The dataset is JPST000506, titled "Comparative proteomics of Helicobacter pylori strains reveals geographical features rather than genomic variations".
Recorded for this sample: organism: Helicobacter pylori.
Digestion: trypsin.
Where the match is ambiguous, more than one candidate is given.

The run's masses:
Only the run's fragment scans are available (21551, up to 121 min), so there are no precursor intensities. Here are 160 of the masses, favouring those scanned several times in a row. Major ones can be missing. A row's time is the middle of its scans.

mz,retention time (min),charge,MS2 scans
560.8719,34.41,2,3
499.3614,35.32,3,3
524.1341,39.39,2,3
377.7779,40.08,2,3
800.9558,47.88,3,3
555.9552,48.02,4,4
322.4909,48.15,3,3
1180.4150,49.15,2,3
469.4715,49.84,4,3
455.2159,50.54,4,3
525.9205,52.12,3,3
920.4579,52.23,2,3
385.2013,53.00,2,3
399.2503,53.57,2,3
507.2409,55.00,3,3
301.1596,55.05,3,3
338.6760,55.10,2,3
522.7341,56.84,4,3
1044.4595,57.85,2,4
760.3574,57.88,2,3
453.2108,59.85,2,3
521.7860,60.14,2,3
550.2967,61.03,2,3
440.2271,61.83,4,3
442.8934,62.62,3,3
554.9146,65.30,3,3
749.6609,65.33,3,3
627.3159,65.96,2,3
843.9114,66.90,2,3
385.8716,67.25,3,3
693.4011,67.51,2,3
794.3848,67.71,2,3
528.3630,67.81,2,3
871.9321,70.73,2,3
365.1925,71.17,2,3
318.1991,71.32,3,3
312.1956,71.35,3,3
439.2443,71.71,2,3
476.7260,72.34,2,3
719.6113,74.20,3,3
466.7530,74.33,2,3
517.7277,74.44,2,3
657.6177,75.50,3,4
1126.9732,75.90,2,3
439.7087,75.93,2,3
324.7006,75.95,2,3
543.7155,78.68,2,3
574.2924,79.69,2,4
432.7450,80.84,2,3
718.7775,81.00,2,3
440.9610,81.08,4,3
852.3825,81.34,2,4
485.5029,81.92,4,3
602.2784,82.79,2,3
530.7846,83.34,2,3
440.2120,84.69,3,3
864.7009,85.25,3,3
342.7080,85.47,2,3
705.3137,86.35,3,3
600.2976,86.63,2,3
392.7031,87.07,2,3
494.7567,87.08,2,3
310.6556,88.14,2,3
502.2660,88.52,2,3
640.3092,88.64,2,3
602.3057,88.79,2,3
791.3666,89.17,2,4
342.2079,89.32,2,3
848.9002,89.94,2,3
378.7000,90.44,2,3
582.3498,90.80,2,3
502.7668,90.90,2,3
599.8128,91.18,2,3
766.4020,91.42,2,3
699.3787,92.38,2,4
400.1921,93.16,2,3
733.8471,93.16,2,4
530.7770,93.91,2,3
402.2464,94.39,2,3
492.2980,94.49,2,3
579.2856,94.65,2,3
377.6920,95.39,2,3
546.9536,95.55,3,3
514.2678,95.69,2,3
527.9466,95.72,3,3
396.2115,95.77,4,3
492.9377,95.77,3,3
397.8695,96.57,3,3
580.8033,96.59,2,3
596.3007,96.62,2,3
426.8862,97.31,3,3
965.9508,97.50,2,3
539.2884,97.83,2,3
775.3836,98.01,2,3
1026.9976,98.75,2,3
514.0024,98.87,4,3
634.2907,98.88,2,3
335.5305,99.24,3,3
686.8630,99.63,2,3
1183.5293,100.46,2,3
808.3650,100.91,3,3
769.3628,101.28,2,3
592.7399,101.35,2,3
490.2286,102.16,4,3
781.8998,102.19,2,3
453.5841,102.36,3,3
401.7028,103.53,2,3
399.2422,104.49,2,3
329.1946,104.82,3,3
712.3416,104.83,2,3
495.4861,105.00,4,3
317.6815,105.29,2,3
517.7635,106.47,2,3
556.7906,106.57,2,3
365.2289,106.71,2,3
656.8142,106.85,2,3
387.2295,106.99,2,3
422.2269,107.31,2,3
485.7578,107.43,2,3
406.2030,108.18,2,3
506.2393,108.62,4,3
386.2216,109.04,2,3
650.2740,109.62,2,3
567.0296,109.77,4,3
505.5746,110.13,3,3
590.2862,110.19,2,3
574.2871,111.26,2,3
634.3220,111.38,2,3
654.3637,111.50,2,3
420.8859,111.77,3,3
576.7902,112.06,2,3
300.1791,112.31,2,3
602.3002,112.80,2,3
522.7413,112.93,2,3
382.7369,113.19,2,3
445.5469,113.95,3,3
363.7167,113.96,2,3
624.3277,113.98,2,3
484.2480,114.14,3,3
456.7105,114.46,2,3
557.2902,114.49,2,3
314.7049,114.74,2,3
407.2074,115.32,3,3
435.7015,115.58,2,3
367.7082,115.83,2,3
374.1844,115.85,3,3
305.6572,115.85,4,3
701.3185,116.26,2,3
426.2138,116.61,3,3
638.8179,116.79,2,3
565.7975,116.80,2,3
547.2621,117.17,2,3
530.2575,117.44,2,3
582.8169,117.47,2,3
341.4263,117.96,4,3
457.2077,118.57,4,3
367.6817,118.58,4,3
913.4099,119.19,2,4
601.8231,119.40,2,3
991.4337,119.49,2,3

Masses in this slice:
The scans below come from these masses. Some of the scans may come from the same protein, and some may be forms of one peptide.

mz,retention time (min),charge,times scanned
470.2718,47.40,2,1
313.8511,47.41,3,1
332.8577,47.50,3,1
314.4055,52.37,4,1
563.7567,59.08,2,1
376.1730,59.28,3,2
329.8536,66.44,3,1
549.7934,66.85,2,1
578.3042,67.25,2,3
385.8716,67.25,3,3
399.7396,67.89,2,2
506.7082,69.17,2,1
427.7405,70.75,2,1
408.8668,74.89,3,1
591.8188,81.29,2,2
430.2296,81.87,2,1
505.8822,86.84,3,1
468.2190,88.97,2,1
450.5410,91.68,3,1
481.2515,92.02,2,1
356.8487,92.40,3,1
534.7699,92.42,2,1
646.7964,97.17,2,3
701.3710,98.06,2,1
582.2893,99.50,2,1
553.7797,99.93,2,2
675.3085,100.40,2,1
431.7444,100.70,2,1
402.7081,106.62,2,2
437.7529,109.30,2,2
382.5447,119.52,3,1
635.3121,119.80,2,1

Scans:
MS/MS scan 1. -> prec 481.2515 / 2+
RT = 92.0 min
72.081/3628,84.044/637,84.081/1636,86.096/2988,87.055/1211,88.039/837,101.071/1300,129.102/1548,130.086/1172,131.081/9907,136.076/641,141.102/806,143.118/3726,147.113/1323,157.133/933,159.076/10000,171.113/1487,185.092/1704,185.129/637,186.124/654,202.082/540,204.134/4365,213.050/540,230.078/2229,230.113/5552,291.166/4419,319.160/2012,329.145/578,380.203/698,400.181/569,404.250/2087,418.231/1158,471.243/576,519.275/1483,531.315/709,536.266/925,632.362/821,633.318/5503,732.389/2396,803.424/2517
Candidate: unknown

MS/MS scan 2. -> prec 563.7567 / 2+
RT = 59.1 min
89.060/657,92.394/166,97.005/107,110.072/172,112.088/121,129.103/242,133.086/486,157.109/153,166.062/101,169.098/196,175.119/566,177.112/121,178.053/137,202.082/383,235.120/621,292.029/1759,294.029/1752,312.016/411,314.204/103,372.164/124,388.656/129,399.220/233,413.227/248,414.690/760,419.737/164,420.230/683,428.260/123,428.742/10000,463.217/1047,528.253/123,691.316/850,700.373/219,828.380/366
Candidate: SNPHYDTHR - 99%
Protein: Phenylalanine--tRNA ligase beta subunit (pheT, A0AAE7P5K8)
Ion assignments:
175.119  y1
413.227  y3
528.253  y4
691.316  y5
828.380  y6
414.690  y6^2
463.217  y7^2
202.082  b2
157.109  y1-H2O
110.072  Imm-H
112.088  Imm-R-NH3

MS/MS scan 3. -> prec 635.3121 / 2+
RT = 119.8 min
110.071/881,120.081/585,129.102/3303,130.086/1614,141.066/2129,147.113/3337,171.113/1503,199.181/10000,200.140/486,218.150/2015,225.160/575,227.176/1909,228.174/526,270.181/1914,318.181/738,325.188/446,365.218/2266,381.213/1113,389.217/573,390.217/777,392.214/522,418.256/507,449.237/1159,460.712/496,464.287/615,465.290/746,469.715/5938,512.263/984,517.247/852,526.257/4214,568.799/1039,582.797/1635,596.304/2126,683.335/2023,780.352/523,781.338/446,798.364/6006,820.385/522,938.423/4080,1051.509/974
Candidate: [Carbamidomethyl]-IIGMDSFGSSAK - 70%; IIGM[Carbamidomethyl]DSFGSSAK - 5%
Same sequence; the site is what is uncertain.
Protein: Transketolase (tkt, A0ABD7CB53), if the peptide is right
Ion assignments under the best match:
147.113  y1
218.150  y2
392.214  y4
449.237  y5
596.304  y6
683.335  y7
798.364  y8
171.113  b1
129.102  y1-H2O
130.086  y1-NH3
200.140  y2-H2O
780.352  y8-H2O
781.338  y8-NH3
120.081  Imm-F

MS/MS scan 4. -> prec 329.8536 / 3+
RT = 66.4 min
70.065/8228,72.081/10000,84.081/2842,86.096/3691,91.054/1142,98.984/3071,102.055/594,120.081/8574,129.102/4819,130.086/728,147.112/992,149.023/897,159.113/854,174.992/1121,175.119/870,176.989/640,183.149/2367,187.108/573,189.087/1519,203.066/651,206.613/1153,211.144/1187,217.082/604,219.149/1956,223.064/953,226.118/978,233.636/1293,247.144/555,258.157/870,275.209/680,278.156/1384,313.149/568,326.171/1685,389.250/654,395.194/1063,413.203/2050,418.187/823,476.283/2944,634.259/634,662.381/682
Candidate: PLDSVSNKK - 99%
Protein: Phenylalanine--tRNA ligase beta subunit (pheT, A0AAE7P5K8)
Ion assignments:
147.112  y1
275.209  y2
389.250  y3
476.283  y4
662.381  y6
211.144  b2
326.171  b3
413.203  b4
129.102  y1-H2O
130.086  y1-NH3
395.194  b4-H2O
183.149  a2
159.113  internal SV-CO
187.108  internal SV
203.066  internal DS
70.065  Imm-P
72.081  Imm-V
84.081  Imm-K-NH3
86.096  Imm-L/I

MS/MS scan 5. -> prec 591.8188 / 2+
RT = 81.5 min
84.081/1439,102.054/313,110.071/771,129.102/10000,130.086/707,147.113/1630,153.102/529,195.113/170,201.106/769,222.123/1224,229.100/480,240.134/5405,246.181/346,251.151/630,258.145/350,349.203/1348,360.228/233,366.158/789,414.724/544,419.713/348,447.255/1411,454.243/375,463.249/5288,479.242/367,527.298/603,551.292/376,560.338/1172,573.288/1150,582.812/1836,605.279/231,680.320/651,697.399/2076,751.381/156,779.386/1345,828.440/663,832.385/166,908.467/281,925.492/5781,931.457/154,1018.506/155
Candidate: EKPMHISNVK - 99%
Protein: Large ribosomal subunit protein uL24 (rplX, P56049)
Ion assignments:
147.113  y1
246.181  y2
447.255  y4
560.338  y5
697.399  y6
349.203  y6^2
828.440  y7
414.724  y7^2
925.492  y8
463.249  y8^2
527.298  y9^2
258.145  b2
129.102  y1-H2O
130.086  y1-NH3
908.467  y8-NH3
454.243  y8-H2O^2
240.134  b2-H2O
1018.506  b9-H2O
102.054  a1
582.812  precursor-H2O^2
201.106  internal PM-CO
229.100  internal PM
251.151  internal HI
366.158  internal PMH
479.242  internal PMHI
680.320  internal PMHISN
84.081  Imm-K-NH3
110.071  Imm-H

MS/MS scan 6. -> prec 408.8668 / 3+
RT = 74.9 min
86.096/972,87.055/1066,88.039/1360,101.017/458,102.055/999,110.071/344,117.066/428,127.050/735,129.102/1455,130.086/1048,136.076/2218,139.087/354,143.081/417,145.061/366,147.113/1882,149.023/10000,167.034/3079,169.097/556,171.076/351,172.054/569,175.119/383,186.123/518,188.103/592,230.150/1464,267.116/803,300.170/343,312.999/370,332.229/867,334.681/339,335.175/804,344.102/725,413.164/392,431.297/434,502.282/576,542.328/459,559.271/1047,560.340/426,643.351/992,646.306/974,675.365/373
Candidate: NTGNYDEVK[Carbamidomethyl]K - 90%
Protein: Cytotoxin associated protein A (cagA, Q60FQ7)
Ion assignments:
147.113  y1
332.229  y2
431.297  y3
560.340  y4
675.365  y5
129.102  y1-H2O
130.086  y1-NH3
542.328  y4-H2O
87.055  a1
188.103  a2
88.039  Imm-D
102.055  Imm-E
136.076  Imm-Y

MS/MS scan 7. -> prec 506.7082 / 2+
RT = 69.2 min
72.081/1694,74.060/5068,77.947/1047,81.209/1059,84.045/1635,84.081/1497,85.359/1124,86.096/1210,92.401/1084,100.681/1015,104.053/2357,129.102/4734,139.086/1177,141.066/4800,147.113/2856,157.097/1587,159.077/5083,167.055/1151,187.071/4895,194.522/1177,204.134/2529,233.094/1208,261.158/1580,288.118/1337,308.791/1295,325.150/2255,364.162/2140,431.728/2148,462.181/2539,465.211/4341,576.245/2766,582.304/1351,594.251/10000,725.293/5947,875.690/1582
Candidate: ADTMETC[Carbamidomethyl]GK - 99%
Protein: Cag pathogenicity island protein Cagb (cagb, D3XNT2)
Ion assignments:
147.113  y1
204.134  y2
364.162  y3
465.211  y4
594.251  y5
725.293  y6
187.071  b2
288.118  b3
129.102  y1-H2O
576.245  y5-H2O
462.181  y8-H2O^2
159.077  a2
233.094  internal TM
74.060  Imm-T
84.045  Imm-E-H2O
84.081  Imm-K-NH3
104.053  Imm-M

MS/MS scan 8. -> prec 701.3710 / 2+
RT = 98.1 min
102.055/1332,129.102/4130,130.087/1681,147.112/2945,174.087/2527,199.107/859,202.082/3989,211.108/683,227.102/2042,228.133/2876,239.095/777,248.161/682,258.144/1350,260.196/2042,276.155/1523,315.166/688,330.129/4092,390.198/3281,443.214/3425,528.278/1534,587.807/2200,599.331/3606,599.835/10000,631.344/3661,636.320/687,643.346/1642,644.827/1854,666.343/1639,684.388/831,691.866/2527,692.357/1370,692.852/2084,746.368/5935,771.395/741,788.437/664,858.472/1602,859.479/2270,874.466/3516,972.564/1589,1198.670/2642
Candidate: INSNVKDGAINEK - 99%
Protein: Cytotoxin associated protein A (cagA, Q60FQ7) (or a close relative)
Ion assignments:
147.112  y1
276.155  y2
390.198  y3
631.344  y6
746.368  y7
874.466  y8
587.807  y11^2
644.827  y12^2
228.133  b2
315.166  b3
528.278  b5
771.395  b7
129.102  y1-H2O
130.087  y1-NH3
258.144  y2-H2O
636.320  y12-NH3^2
211.108  b2-NH3
692.357  precursor-H2O^2
692.852  precursor-NH3^2
174.087  internal NS-CO
202.082  internal NS
102.055  Imm-E

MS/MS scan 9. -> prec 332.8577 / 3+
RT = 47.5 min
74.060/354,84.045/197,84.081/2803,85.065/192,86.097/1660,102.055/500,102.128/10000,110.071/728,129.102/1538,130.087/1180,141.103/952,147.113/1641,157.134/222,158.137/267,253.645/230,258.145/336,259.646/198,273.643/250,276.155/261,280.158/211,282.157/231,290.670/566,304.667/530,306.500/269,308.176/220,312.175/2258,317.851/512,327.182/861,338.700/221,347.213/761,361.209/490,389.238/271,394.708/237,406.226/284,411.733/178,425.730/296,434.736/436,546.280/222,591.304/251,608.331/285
Candidate: KREH[Carbamidomethyl]LEK - 30%; K[Carbamidomethyl]REHLEK - 15%; [Carbamidomethyl]-KREHLEK - 10%; KRE[Carbamidomethyl]HLEK - 10%
Same sequence; the site is what is uncertain.
Protein: Cytotoxin associated protein A (cagA, Q60FQ7), if the peptide is right
Ion assignments under the best match:
147.113  y1
74.060  y1^2
276.155  y2
389.238  y3
434.736  y6^2
608.331  b4
304.667  b4^2
361.209  b5^2
425.730  b6^2
129.102  y1-H2O
130.087  y1-NH3
258.145  y2-H2O
591.304  b4-NH3
327.182  precursor-NH3^3
84.045  Imm-E-H2O
84.081  Imm-K-NH3
86.097  Imm-L/I
102.055  Imm-E
110.071  Imm-H

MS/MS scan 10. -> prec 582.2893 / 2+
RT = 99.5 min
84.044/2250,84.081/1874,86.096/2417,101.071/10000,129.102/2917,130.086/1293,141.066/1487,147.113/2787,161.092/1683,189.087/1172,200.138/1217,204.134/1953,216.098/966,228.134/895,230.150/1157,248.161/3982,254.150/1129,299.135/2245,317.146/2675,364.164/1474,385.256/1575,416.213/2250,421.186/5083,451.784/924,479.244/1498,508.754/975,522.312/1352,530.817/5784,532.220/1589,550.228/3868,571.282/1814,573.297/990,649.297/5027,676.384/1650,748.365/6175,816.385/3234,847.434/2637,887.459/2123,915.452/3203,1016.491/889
Candidate: TSQVVVE[Carbamidomethyl]GC[Carbamidomethyl]K - 70%
Protein: Large ribosomal subunit protein uL24 (rplX, P56049), if the peptide is right
Ion assignments:
147.113  y1
364.164  y3
550.228  y4
649.297  y5
748.365  y6
847.434  y7
189.087  b2
317.146  b3
416.213  b4
129.102  y1-H2O
130.086  y1-NH3
532.220  y4-H2O
479.244  y8-H2O^2
299.135  b3-H2O
161.092  a2
84.044  Imm-Q-NH3
84.081  Imm-K-NH3
101.071  Imm-Q

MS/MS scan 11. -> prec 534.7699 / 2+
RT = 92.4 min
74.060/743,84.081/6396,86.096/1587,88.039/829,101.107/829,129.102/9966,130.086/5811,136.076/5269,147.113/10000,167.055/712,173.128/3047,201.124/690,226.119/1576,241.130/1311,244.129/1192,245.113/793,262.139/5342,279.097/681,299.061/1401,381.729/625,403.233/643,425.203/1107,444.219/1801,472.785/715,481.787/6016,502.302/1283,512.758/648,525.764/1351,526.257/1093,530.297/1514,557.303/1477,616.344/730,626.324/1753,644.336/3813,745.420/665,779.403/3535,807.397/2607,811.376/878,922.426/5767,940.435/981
Candidate: TRGELSYDK - 99%
Protein: Cag pathogenicity island protein Cagb (cagb, D3XNT2)
Ion assignments:
147.113  y1
262.139  y2
425.203  y3
811.376  y7
444.219  b4
557.303  b5
644.336  b6
807.397  b7
922.426  b8
129.102  y1-H2O
130.086  y1-NH3
244.129  y2-H2O
245.113  y2-NH3
241.130  b2-NH3
626.324  b6-H2O
74.060  a1
616.344  a6
779.403  a7
525.764  precursor-H2O^2
526.257  precursor-NH3^2
173.128  internal LS-CO
201.124  internal LS
279.097  internal YD
84.081  Imm-K-NH3
86.096  Imm-L/I
88.039  Imm-D
101.107  Imm-K
136.076  Imm-Y

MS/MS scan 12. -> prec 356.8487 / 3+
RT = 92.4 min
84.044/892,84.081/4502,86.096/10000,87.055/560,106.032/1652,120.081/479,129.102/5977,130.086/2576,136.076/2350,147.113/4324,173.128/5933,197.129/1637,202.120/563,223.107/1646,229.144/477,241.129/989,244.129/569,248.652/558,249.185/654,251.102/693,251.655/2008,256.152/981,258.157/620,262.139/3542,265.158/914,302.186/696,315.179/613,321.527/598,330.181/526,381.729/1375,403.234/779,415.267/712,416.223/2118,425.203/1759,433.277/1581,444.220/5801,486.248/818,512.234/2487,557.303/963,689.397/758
Same neutral mass as scan 11, in a different charge state and at about the same time. Recurring here: that scan's b4, b5, y1, y2 and y3.
Candidate: TRGELSYDK - 99%
Protein: Cag pathogenicity island protein Cagb (cagb, D3XNT2)
Ion assignments:
147.113  y1
262.139  y2
425.203  y3
512.234  y4
258.157  b2
315.179  b3
444.220  b4
557.303  b5
129.102  y1-H2O
130.086  y1-NH3
244.129  y2-H2O
241.129  b2-NH3
416.223  a4
223.107  internal SY-CO
251.102  internal SY
84.044  Imm-E-H2O
84.081  Imm-K-NH3
86.096  Imm-L/I
136.076  Imm-Y

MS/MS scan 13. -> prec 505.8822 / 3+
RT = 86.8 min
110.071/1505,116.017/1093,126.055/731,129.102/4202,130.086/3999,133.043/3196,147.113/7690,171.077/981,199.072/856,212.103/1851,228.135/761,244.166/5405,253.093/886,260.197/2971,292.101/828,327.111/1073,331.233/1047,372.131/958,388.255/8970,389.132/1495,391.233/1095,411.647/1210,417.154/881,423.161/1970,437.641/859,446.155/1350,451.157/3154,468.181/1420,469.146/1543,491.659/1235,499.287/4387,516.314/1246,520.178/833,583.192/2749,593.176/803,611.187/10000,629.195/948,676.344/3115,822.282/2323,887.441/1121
Candidate: ESDHC[Carbamidomethyl]PNC[Carbamidomethyl]QGALK - 99%
Protein: Proline--tRNA ligase (proS, A0A496JFF8)
Ion assignments:
147.113  y1
260.197  y2
331.233  y3
388.255  y4
516.314  y5
676.344  y6
887.441  y8
629.195  b5
129.102  y1-H2O
130.086  y1-NH3
499.287  y5-NH3
199.072  b2-H2O
451.157  b4-H2O
611.187  b5-H2O
822.282  b7-H2O
411.647  b7-H2O^2
491.659  b8-H2O^2
212.103  internal PN
253.093  internal DH
372.131  internal C[Carbamidomethyl]PN
417.154  internal C[Carbamidomethyl]QGA
110.071  Imm-H
133.043  Imm-C(cam)

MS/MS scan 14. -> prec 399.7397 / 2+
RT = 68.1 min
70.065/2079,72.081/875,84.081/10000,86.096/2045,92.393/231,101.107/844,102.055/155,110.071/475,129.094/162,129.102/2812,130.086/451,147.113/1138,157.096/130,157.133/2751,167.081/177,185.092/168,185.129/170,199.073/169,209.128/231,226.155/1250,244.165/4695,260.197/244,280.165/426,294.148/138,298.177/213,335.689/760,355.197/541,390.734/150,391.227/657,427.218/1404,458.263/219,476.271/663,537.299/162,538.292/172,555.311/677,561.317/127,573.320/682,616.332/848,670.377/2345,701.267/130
Candidate: KPSLEPK - 95%
Protein: Cysteine--tRNA ligase (cysS, A0ABD7CCS3)
Ion assignments:
147.113  y1
244.165  y2
573.320  y5
670.377  y6
335.689  y6^2
226.155  b2
555.311  b5
129.102  y1-H2O
130.086  y1-NH3
355.197  y3-H2O
209.128  b2-NH3
537.299  b5-H2O
538.292  b5-NH3
101.107  a1
390.734  precursor-H2O^2
391.227  precursor-NH3^2
157.096  internal PS-CO
167.081  internal PS-H2O
185.092  internal PS
280.165  internal PSL-H2O
298.177  internal PSL
427.218  internal PSLE
70.065  Imm-P
84.081  Imm-K-NH3
86.096  Imm-L/I
102.055  Imm-E

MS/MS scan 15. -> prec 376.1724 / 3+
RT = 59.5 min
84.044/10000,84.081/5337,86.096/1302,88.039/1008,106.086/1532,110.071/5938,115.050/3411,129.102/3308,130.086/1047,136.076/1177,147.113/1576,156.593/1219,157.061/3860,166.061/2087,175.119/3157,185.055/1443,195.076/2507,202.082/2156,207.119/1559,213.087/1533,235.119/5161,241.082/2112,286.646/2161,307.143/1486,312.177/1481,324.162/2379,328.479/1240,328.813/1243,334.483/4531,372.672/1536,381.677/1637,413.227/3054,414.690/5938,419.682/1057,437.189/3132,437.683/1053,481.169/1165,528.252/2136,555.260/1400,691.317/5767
Same neutral mass as scan 2, at another charge and at about the same time. Shared peaks include that scan's b2, y1, y3, y4, y5 and y6^2.
Candidate: SNPHYDTHR - 99%
Protein: Phenylalanine--tRNA ligase beta subunit (pheT, A0AAE7P5K8)
Ion assignments:
175.119  y1
312.177  y2
156.593  y2^2
413.227  y3
207.119  y3^2
528.252  y4
691.317  y5
414.690  y6^2
202.082  b2
185.055  b2-NH3
88.039  Imm-D
110.071  Imm-H
136.076  Imm-Y

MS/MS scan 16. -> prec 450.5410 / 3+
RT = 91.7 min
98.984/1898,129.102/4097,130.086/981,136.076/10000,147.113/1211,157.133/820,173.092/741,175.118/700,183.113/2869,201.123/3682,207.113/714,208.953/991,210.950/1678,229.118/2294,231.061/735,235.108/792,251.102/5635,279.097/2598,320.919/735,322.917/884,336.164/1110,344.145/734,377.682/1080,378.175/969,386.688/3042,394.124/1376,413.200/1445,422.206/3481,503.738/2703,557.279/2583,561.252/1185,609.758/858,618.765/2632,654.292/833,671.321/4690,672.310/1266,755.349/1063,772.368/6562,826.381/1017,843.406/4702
Candidate: LDDYATNSH[Carbamidomethyl]TR - 70%
Protein: Cytotoxin associated protein A (cagA, Q60FQ7), if the peptide is right
Ion assignments:
175.118  y1
557.279  y4
671.321  y5
336.164  y5^2
772.368  y6
386.688  y6^2
843.406  y7
422.206  y7^2
503.738  y8^2
561.252  y9^2
618.765  y10^2
229.118  b2
344.145  b3
654.292  y5-NH3
755.349  y6-NH3
377.682  y6-H2O^2
378.175  y6-NH3^2
826.381  y7-NH3
413.200  y7-H2O^2
609.758  y10-H2O^2
201.123  a2
173.092  internal AT
207.113  internal YA-CO
231.061  internal DD
235.108  internal YA
251.102  internal DY-CO
279.097  internal DY
394.124  internal DDY
136.076  Imm-Y

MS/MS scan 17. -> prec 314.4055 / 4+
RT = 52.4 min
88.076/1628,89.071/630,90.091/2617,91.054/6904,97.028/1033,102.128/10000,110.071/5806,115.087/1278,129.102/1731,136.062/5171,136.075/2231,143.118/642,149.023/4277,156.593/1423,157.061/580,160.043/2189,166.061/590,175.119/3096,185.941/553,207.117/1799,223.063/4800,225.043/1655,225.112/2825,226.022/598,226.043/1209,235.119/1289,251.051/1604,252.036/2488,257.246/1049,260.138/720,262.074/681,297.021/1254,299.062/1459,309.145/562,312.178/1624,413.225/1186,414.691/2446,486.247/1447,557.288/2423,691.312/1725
Compared with scan 2, this peptide measures about 128.09 Da heavier. The peaks in common include that scan's y1, y3, y5 and y6^2.
Candidate: KSNPHYDTHR - 85%
Protein: Phenylalanine--tRNA ligase beta subunit (pheT, A0AAE7P5K8)
Ion assignments:
175.119  y1
312.178  y2
156.593  y2^2
413.225  y3
207.117  y3^2
691.312  y5
414.691  y6^2
309.145  y7^3
110.071  Imm-H
136.075  Imm-Y

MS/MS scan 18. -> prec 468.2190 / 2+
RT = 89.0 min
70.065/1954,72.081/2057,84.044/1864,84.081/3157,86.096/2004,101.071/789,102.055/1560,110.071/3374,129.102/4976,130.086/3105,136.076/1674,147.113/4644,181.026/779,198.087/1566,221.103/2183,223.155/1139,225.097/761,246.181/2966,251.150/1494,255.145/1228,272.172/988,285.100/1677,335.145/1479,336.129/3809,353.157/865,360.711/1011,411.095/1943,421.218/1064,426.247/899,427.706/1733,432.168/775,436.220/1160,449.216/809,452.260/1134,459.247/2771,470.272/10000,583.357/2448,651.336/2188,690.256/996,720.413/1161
Candidate: M[Oxidation]HFEEVK - 99%
Protein: Transketolase (tkt, A0ABD7CB53)
Ion assignments:
147.113  y1
246.181  y2
651.336  y5
285.100  b2
432.168  b3
690.256  b5
129.102  y1-H2O
130.086  y1-NH3
221.103  b2-CH4SO
436.220  precursor-CH4SO^2
72.081  Imm-V
84.044  Imm-E-H2O
84.081  Imm-K-NH3
102.055  Imm-E
110.071  Imm-H

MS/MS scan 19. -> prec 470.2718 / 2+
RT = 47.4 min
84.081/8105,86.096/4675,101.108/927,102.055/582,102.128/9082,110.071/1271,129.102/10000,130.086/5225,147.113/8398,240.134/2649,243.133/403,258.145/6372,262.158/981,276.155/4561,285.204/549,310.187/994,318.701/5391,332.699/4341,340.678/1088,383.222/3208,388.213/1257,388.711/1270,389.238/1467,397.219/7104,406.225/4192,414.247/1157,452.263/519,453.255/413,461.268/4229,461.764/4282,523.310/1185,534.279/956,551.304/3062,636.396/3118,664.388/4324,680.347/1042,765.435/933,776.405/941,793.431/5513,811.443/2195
Candidate: KREHLEK - 99%
Protein: Cytotoxin associated protein A (cagA, Q60FQ7)
Ion assignments:
147.113  y1
276.155  y2
389.238  y3
811.443  y6
406.225  y6^2
285.204  b2
414.247  b3
551.304  b4
664.388  b5
332.699  b5^2
793.431  b6
397.219  b6^2
129.102  y1-H2O
130.086  y1-NH3
258.145  y2-H2O
534.279  b4-NH3
776.405  b6-NH3
388.213  b6-H2O^2
388.711  b6-NH3^2
101.108  a1
523.310  a4
636.396  a5
765.435  a6
461.268  precursor-H2O^2
461.764  precursor-NH3^2
243.133  internal LE
84.081  Imm-K-NH3
86.096  Imm-L/I
102.055  Imm-E
110.071  Imm-H

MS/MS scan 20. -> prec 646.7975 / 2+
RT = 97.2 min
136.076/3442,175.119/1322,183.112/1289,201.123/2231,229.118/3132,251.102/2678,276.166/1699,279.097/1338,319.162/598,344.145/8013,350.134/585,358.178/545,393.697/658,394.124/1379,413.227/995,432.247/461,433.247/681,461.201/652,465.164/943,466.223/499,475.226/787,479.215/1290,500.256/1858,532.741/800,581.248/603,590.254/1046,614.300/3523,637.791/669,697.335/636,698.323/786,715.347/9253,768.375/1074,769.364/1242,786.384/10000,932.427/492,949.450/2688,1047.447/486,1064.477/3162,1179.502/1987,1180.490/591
Candidate: LDDYATNSHTR - 99%
Protein: Cytotoxin associated protein A (cagA, Q60FQ7)
Ion assignments:
175.119  y1
276.166  y2
413.227  y3
500.256  y4
614.300  y5
715.347  y6
358.178  y6^2
786.384  y7
393.697  y7^2
949.450  y8
475.226  y8^2
1064.477  y9
532.741  y9^2
1179.502  y10
590.254  y10^2
229.118  b2
344.145  b3
697.335  y6-H2O
698.323  y6-NH3
768.375  y7-H2O
769.364  y7-NH3
932.427  y8-NH3
466.223  y8-H2O^2
1047.447  y9-NH3
581.248  y10-H2O^2
201.123  a2
637.791  precursor-H2O^2
251.102  internal DY-CO
279.097  internal DY
350.134  internal DYA
394.124  internal DDY
465.164  internal DDYA
136.076  Imm-Y

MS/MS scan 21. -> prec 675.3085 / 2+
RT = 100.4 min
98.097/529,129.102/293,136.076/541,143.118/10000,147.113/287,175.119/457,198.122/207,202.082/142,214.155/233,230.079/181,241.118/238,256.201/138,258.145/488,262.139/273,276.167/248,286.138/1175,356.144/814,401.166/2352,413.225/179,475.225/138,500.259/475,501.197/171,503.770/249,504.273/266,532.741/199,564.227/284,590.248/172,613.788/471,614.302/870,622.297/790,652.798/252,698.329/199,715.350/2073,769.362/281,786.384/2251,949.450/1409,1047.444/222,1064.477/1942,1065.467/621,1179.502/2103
Relative to scan 20, this peptide measures about 57.02 Da heavier. The peaks in common include scan 20's y6, y7, y8, y8^2, y9, y9^2, y10 and y10^2. Shifted by that mass: that scan's b2 to 286.138, b3 to 401.166.
Candidate: [Carbamidomethyl]-LDDYATNSHTR - 85%
Protein: Cytotoxin associated protein A (cagA, Q60FQ7)
Ion assignments:
175.119  y1
276.167  y2
413.225  y3
500.259  y4
614.302  y5
715.350  y6
786.384  y7
949.450  y8
475.225  y8^2
1064.477  y9
532.741  y9^2
1179.502  y10
590.248  y10^2
286.138  b2
401.166  b3
564.227  b4
698.329  y6-NH3
769.362  y7-NH3
1047.444  y9-NH3
143.118  a1
258.145  a2
202.082  internal NS
136.076  Imm-Y

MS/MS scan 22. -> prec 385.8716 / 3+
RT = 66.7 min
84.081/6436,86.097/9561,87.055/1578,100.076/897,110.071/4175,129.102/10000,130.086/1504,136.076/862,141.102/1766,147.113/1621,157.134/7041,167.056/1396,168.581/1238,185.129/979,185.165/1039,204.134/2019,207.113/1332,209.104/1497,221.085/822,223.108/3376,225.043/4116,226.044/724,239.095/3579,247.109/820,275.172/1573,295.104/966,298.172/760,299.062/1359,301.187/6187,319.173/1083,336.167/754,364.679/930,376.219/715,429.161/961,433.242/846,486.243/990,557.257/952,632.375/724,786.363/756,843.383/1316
Candidate: unidentified

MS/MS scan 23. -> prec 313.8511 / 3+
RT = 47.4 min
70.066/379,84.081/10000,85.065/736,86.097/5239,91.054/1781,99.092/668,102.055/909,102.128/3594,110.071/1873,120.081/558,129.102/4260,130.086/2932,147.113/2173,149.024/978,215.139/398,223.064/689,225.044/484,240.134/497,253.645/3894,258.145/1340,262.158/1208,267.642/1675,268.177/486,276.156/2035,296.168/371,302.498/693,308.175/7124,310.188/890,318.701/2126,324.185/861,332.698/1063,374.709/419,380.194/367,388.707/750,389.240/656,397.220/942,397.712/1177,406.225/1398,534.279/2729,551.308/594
The same neutral mass as scan 19, in a different charge state and at about the same time. The peaks in common include scan 19's b4, b5^2, b6^2, y1, y2, y3 and y6^2.
Candidate: KREHLEK - 95%
Protein: Cytotoxin associated protein A (cagA, Q60FQ7)
Ion assignments:
147.113  y1
276.156  y2
389.240  y3
406.225  y6^2
551.308  b4
332.698  b5^2
397.220  b6^2
129.102  y1-H2O
130.086  y1-NH3
258.145  y2-H2O
397.712  y6-NH3^2
268.177  b2-NH3
534.279  b4-NH3
267.642  b4-NH3^2
324.185  b5-NH3^2
388.707  b6-NH3^2
308.175  precursor-NH3^3
380.194  internal EHL
84.081  Imm-K-NH3
86.097  Imm-L/I
102.055  Imm-E
110.071  Imm-H

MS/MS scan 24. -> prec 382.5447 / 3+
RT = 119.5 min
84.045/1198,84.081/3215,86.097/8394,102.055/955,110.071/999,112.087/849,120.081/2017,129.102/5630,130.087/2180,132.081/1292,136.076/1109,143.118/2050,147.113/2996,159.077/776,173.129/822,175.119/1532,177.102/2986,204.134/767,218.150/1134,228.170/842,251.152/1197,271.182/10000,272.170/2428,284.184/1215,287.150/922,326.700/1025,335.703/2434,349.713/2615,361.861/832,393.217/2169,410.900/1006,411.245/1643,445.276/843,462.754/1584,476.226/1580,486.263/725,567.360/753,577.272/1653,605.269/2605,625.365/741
Candidate: [Carbamidomethyl]-FRDEIRPR - 60%; FRD[Carbamidomethyl]EIRPR - 10%
Same sequence; the site is what is uncertain.
Protein: Proline--tRNA ligase (proS, A0A496JFF8), if the peptide is right
Ion assignments under the best match:
175.119  y1
272.170  y2
271.182  y4^2
335.703  y5^2
393.217  y6^2
476.226  b3
605.269  b4
411.245  y3-NH3
326.700  y5-H2O^2
462.754  y7-NH3^2
177.102  a1
577.272  a4
84.045  Imm-E-H2O
86.097  Imm-L/I
102.055  Imm-E
112.087  Imm-R-NH3
120.081  Imm-F

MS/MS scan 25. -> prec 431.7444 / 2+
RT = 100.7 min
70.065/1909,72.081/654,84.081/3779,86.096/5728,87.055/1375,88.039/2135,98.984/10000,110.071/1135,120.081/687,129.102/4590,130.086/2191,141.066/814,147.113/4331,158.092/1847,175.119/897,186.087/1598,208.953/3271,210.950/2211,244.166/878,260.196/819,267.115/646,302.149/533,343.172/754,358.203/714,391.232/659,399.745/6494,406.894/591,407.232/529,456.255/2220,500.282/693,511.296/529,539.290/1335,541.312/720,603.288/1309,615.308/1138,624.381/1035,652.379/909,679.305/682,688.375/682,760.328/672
Candidate: RGELM[Oxidation]LK - 98%
Protein: ParA family protein (F7218_06270, A0A1Q2PBS4)
Ion assignments:
147.113  y1
260.196  y2
407.232  y3
343.172  b3
456.255  b4
603.288  b5
302.149  b5^2
129.102  y1-H2O
130.086  y1-NH3
688.375  y6-H2O
539.290  b5-CH4SO
652.379  b6-CH4SO
399.745  precursor-CH4SO^2
84.081  Imm-K-NH3
86.096  Imm-L/I

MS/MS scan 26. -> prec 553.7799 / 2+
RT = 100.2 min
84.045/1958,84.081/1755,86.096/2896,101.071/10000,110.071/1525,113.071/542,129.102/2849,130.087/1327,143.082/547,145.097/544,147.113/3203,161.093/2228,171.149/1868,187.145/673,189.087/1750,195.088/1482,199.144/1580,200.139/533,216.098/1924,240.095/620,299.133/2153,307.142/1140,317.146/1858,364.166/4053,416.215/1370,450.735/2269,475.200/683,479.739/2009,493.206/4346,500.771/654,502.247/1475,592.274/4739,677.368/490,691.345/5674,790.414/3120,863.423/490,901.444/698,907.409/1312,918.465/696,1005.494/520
Candidate: TSQVVVEGC[Carbamidomethyl]K - 99%
Protein: Large ribosomal subunit protein uL24 (rplX, P56049)
Ion assignments:
147.113  y1
307.142  y2
364.166  y3
493.206  y4
592.274  y5
691.345  y6
790.414  y7
918.465  y8
1005.494  y9
189.087  b2
317.146  b3
416.215  b4
129.102  y1-H2O
130.087  y1-NH3
475.200  y4-H2O
901.444  y8-NH3
450.735  y8-H2O^2
299.133  b3-H2O
161.093  a2
171.149  internal VV-CO
199.144  internal VV
216.098  internal SQ
84.045  Imm-E-H2O
84.081  Imm-K-NH3
101.071  Imm-Q

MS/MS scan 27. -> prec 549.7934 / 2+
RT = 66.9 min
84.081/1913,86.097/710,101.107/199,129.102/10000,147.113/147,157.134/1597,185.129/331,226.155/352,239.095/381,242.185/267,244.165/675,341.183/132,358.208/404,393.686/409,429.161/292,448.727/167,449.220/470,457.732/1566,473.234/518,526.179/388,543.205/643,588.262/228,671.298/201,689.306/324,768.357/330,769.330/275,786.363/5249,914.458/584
Candidate: AIKPTDDNPK - 99%
Protein: Large ribosomal subunit protein uL24 (rplX, P56049)
Ion assignments:
147.113  y1
244.165  y2
358.208  y3
473.234  y4
588.262  y5
689.306  y6
786.363  y7
393.686  y7^2
914.458  y8
457.732  y8^2
185.129  b2
129.102  y1-H2O
226.155  y2-H2O
341.183  y3-NH3
671.298  y6-H2O
768.357  y7-H2O
769.330  y7-NH3
448.727  y8-H2O^2
449.220  y8-NH3^2
157.134  a2
242.185  internal IK
429.161  internal PTDD
543.205  internal PTDDN
84.081  Imm-K-NH3
86.097  Imm-L/I
101.107  Imm-K

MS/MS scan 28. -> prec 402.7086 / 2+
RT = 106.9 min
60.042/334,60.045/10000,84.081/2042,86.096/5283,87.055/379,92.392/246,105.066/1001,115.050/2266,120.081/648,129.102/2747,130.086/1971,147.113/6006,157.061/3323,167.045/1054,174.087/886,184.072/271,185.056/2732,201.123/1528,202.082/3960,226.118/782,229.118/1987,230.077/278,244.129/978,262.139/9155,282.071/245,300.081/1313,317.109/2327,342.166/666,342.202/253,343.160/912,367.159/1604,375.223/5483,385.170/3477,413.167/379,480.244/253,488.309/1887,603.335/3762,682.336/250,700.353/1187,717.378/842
Candidate: SNDLIDK - 99%
Protein: Cytotoxin associated protein A (cagA, Q60FQ7)
Ion assignments:
147.113  y1
262.139  y2
375.223  y3
488.309  y4
603.335  y5
717.378  y6
202.082  b2
317.109  b3
129.102  y1-H2O
130.086  y1-NH3
244.129  y2-H2O
700.353  y6-NH3
184.072  b2-H2O
185.056  b2-NH3
300.081  b3-NH3
413.167  b4-NH3
60.045  a1
174.087  a2
201.123  internal DL-CO
229.118  internal DL
230.077  internal ND
342.202  internal DLI
343.160  internal NDL
84.081  Imm-K-NH3
86.096  Imm-L/I
87.055  Imm-N

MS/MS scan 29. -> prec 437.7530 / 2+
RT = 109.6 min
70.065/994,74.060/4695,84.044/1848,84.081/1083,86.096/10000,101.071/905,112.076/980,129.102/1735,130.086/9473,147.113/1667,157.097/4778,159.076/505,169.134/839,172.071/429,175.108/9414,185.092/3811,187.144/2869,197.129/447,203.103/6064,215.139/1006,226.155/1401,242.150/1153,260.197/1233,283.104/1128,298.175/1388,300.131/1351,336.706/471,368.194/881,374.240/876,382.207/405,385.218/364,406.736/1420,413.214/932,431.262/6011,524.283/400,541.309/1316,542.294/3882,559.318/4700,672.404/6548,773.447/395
Candidate: TTLQGNLK - 99%
Protein: Cytotoxin associated protein A (cagA, Q60FQ7)
Ion assignments:
147.113  y1
260.197  y2
374.240  y3
431.262  y4
559.318  y5
672.404  y6
336.706  y6^2
773.447  y7
203.103  b2
129.102  y1-H2O
130.086  y1-NH3
542.294  y5-NH3
185.092  b2-H2O
298.175  b3-H2O
74.060  a1
175.108  a2
172.071  internal GN
187.144  internal TL-CO
197.129  internal TL-H2O
215.139  internal TL
242.150  internal LQ
300.131  internal QGN
413.214  internal LQGN
84.044  Imm-Q-NH3
84.081  Imm-K-NH3
86.096  Imm-L/I
101.071  Imm-Q

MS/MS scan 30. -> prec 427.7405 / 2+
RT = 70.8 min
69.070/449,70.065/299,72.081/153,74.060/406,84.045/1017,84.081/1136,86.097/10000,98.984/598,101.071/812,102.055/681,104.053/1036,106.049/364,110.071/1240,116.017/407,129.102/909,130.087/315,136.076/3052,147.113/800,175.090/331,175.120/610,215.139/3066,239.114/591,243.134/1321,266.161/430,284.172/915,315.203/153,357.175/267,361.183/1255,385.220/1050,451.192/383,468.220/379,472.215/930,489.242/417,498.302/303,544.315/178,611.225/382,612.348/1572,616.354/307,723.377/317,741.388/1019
Candidate: IENITHK - 99%
Protein: Proline--tRNA ligase (proS, A0A496JFF8)
Ion assignments:
147.113  y1
284.172  y2
385.220  y3
498.302  y4
612.348  y5
741.388  y6
243.134  b2
357.175  b3
129.102  y1-H2O
130.087  y1-NH3
266.161  y2-H2O
723.377  y6-H2O
215.139  a2
239.114  internal TH
74.060  Imm-T
84.045  Imm-E-H2O
84.081  Imm-K-NH3
86.097  Imm-L/I
102.055  Imm-E
110.071  Imm-H

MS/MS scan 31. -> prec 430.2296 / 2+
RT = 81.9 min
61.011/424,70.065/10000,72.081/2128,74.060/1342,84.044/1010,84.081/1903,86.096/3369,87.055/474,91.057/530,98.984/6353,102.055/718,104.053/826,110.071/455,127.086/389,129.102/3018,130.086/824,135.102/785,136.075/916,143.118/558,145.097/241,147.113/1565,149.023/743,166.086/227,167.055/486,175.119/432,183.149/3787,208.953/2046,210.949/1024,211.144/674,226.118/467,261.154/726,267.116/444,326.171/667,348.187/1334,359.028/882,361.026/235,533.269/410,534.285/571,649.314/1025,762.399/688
Against scan 4, this peptide measures about 128.09 Da lighter. The peaks in common include scan 4's b2, b3 and y1. Moved by the same mass: that scan's y3 to 261.154 (y2 here), y4 to 348.187 (y3 here), y6 to 534.285 (y5 here).
Candidate: PLDSVSNK - 99%
Protein: Phenylalanine--tRNA ligase beta subunit (pheT, A0AAE7P5K8)
Ion assignments:
147.113  y1
261.154  y2
348.187  y3
534.285  y5
649.314  y6
762.399  y7
211.144  b2
326.171  b3
129.102  y1-H2O
130.086  y1-NH3
183.149  a2
70.065  Imm-P
72.081  Imm-V
84.081  Imm-K-NH3
86.096  Imm-L/I
87.055  Imm-N

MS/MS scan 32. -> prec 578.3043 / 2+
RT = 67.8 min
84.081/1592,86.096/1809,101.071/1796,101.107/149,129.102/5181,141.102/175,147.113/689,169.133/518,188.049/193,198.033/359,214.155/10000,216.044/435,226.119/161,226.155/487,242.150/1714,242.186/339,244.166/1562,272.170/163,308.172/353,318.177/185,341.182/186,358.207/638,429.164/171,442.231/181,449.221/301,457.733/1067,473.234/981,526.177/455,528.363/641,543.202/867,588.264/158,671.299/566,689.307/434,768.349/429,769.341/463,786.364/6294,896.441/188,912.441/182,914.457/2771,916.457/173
Relative to scan 27, this peptide measures about 57.02 Da heavier. Recurring here: scan 27's y2, y3, y4, y5, y6, y7, y8 and y8^2. Shifted by that mass: that scan's b2 to 242.150.
Candidate: [Carbamidomethyl]-AIKPTDDNPK - 70%
Protein: Large ribosomal subunit protein uL24 (rplX, P56049), if the peptide is right
Ion assignments:
147.113  y1
244.166  y2
358.207  y3
473.234  y4
588.264  y5
689.307  y6
786.364  y7
914.457  y8
457.733  y8^2
242.150  b2
912.441  b8
129.102  y1-H2O
226.155  y2-H2O
341.182  y3-NH3
671.299  y6-H2O
768.349  y7-H2O
769.341  y7-NH3
896.441  y8-H2O
449.221  y8-NH3^2
101.071  a1
214.155  a2
242.186  internal IK
429.164  internal PTDD
442.231  internal KPTD
543.202  internal PTDDN
84.081  Imm-K-NH3
86.096  Imm-L/I
101.107  Imm-K

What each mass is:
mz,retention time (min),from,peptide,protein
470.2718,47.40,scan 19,KREHLEK,cagA
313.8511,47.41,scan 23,KREHLEK,cagA
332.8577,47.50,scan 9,KREH[Carbamidomethyl]LEK (only a guess),"cagA, if the peptide is right"
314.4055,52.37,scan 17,KSNPHYDTHR,pheT
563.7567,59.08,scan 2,SNPHYDTHR,pheT
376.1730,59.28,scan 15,SNPHYDTHR,pheT
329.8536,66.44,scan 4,PLDSVSNKK,pheT
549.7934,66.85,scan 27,AIKPTDDNPK,rplX
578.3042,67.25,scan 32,[Carbamidomethyl]-AIKPTDDNPK (uncertain),"rplX, if the peptide is right"
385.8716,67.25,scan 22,unknown,-
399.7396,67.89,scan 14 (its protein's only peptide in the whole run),KPSLEPK,cysS (rests on one peptide)
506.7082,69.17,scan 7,ADTMETC[Carbamidomethyl]GK,cagb
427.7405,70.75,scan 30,IENITHK,proS
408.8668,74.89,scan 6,NTGNYDEVK[Carbamidomethyl]K,cagA
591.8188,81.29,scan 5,EKPMHISNVK,rplX
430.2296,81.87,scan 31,PLDSVSNK,pheT
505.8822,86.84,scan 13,ESDHC[Carbamidomethyl]PNC[Carbamidomethyl]QGALK,proS
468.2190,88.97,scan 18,M[Oxidation]HFEEVK,tkt
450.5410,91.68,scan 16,LDDYATNSH[Carbamidomethyl]TR (uncertain),"cagA, if the peptide is right"
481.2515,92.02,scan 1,unknown,-
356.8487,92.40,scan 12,TRGELSYDK,cagb
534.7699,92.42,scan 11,TRGELSYDK,cagb
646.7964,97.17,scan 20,LDDYATNSHTR,cagA
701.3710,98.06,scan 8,INSNVKDGAINEK,cagA (or a close relative)
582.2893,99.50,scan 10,TSQVVVE[Carbamidomethyl]GC[Carbamidomethyl]K (uncertain),"rplX, if the peptide is right"
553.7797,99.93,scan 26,TSQVVVEGC[Carbamidomethyl]K,rplX
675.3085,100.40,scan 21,[Carbamidomethyl]-LDDYATNSHTR,cagA
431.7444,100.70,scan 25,RGELM[Oxidation]LK,ParA family protein (A0A1Q2PBS4)
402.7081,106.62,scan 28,SNDLIDK,cagA
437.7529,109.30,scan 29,TTLQGNLK,cagA
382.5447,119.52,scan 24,[Carbamidomethyl]-FRDEIRPR (uncertain),"proS, if the peptide is right"
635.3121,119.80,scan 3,[Carbamidomethyl]-IIGMDSFGSSAK (uncertain),"tkt, if the peptide is right"

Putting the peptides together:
- Scans 2, 4, 15, 17 and 31: 4 peptides of Phenylalanine--tRNA ligase beta subunit (pheT, A0AAE7P5K8). These scans cover residues 457-474 of its 764 residues.
- Scans 5, 26 and 27: 3 peptides of Large ribosomal subunit protein uL24 (rplX, P56049). These scans cover residues 32-41, 46-55 and 62-71 of its 73 residues. Scans 10 and 32 may belong here too.
- Scans 6, 8, 19, 20, 21, 23, 28 and 29: 6 peptides of Cytotoxin associated protein A (cagA, Q60FQ7). These scans cover residues 95-101, 496-503, 609-618, 629-635 and 1055-1078 of its 1182 residues. 1 of the peptides could also come from a close relative. Scans 9 and 16 may belong here too.
- Scans 7, 11 and 12: 2 peptides of Cag pathogenicity island protein Cagb (cagb, D3XNT2). These scans cover residues 267-275 and 730-738 of its 772 residues.
- Scans 13 and 30: 2 peptides of Proline--tRNA ligase (proS, A0A496JFF8). These scans cover residues 53-59 and 397-409 of its 577 residues. Scan 24 may belong here too.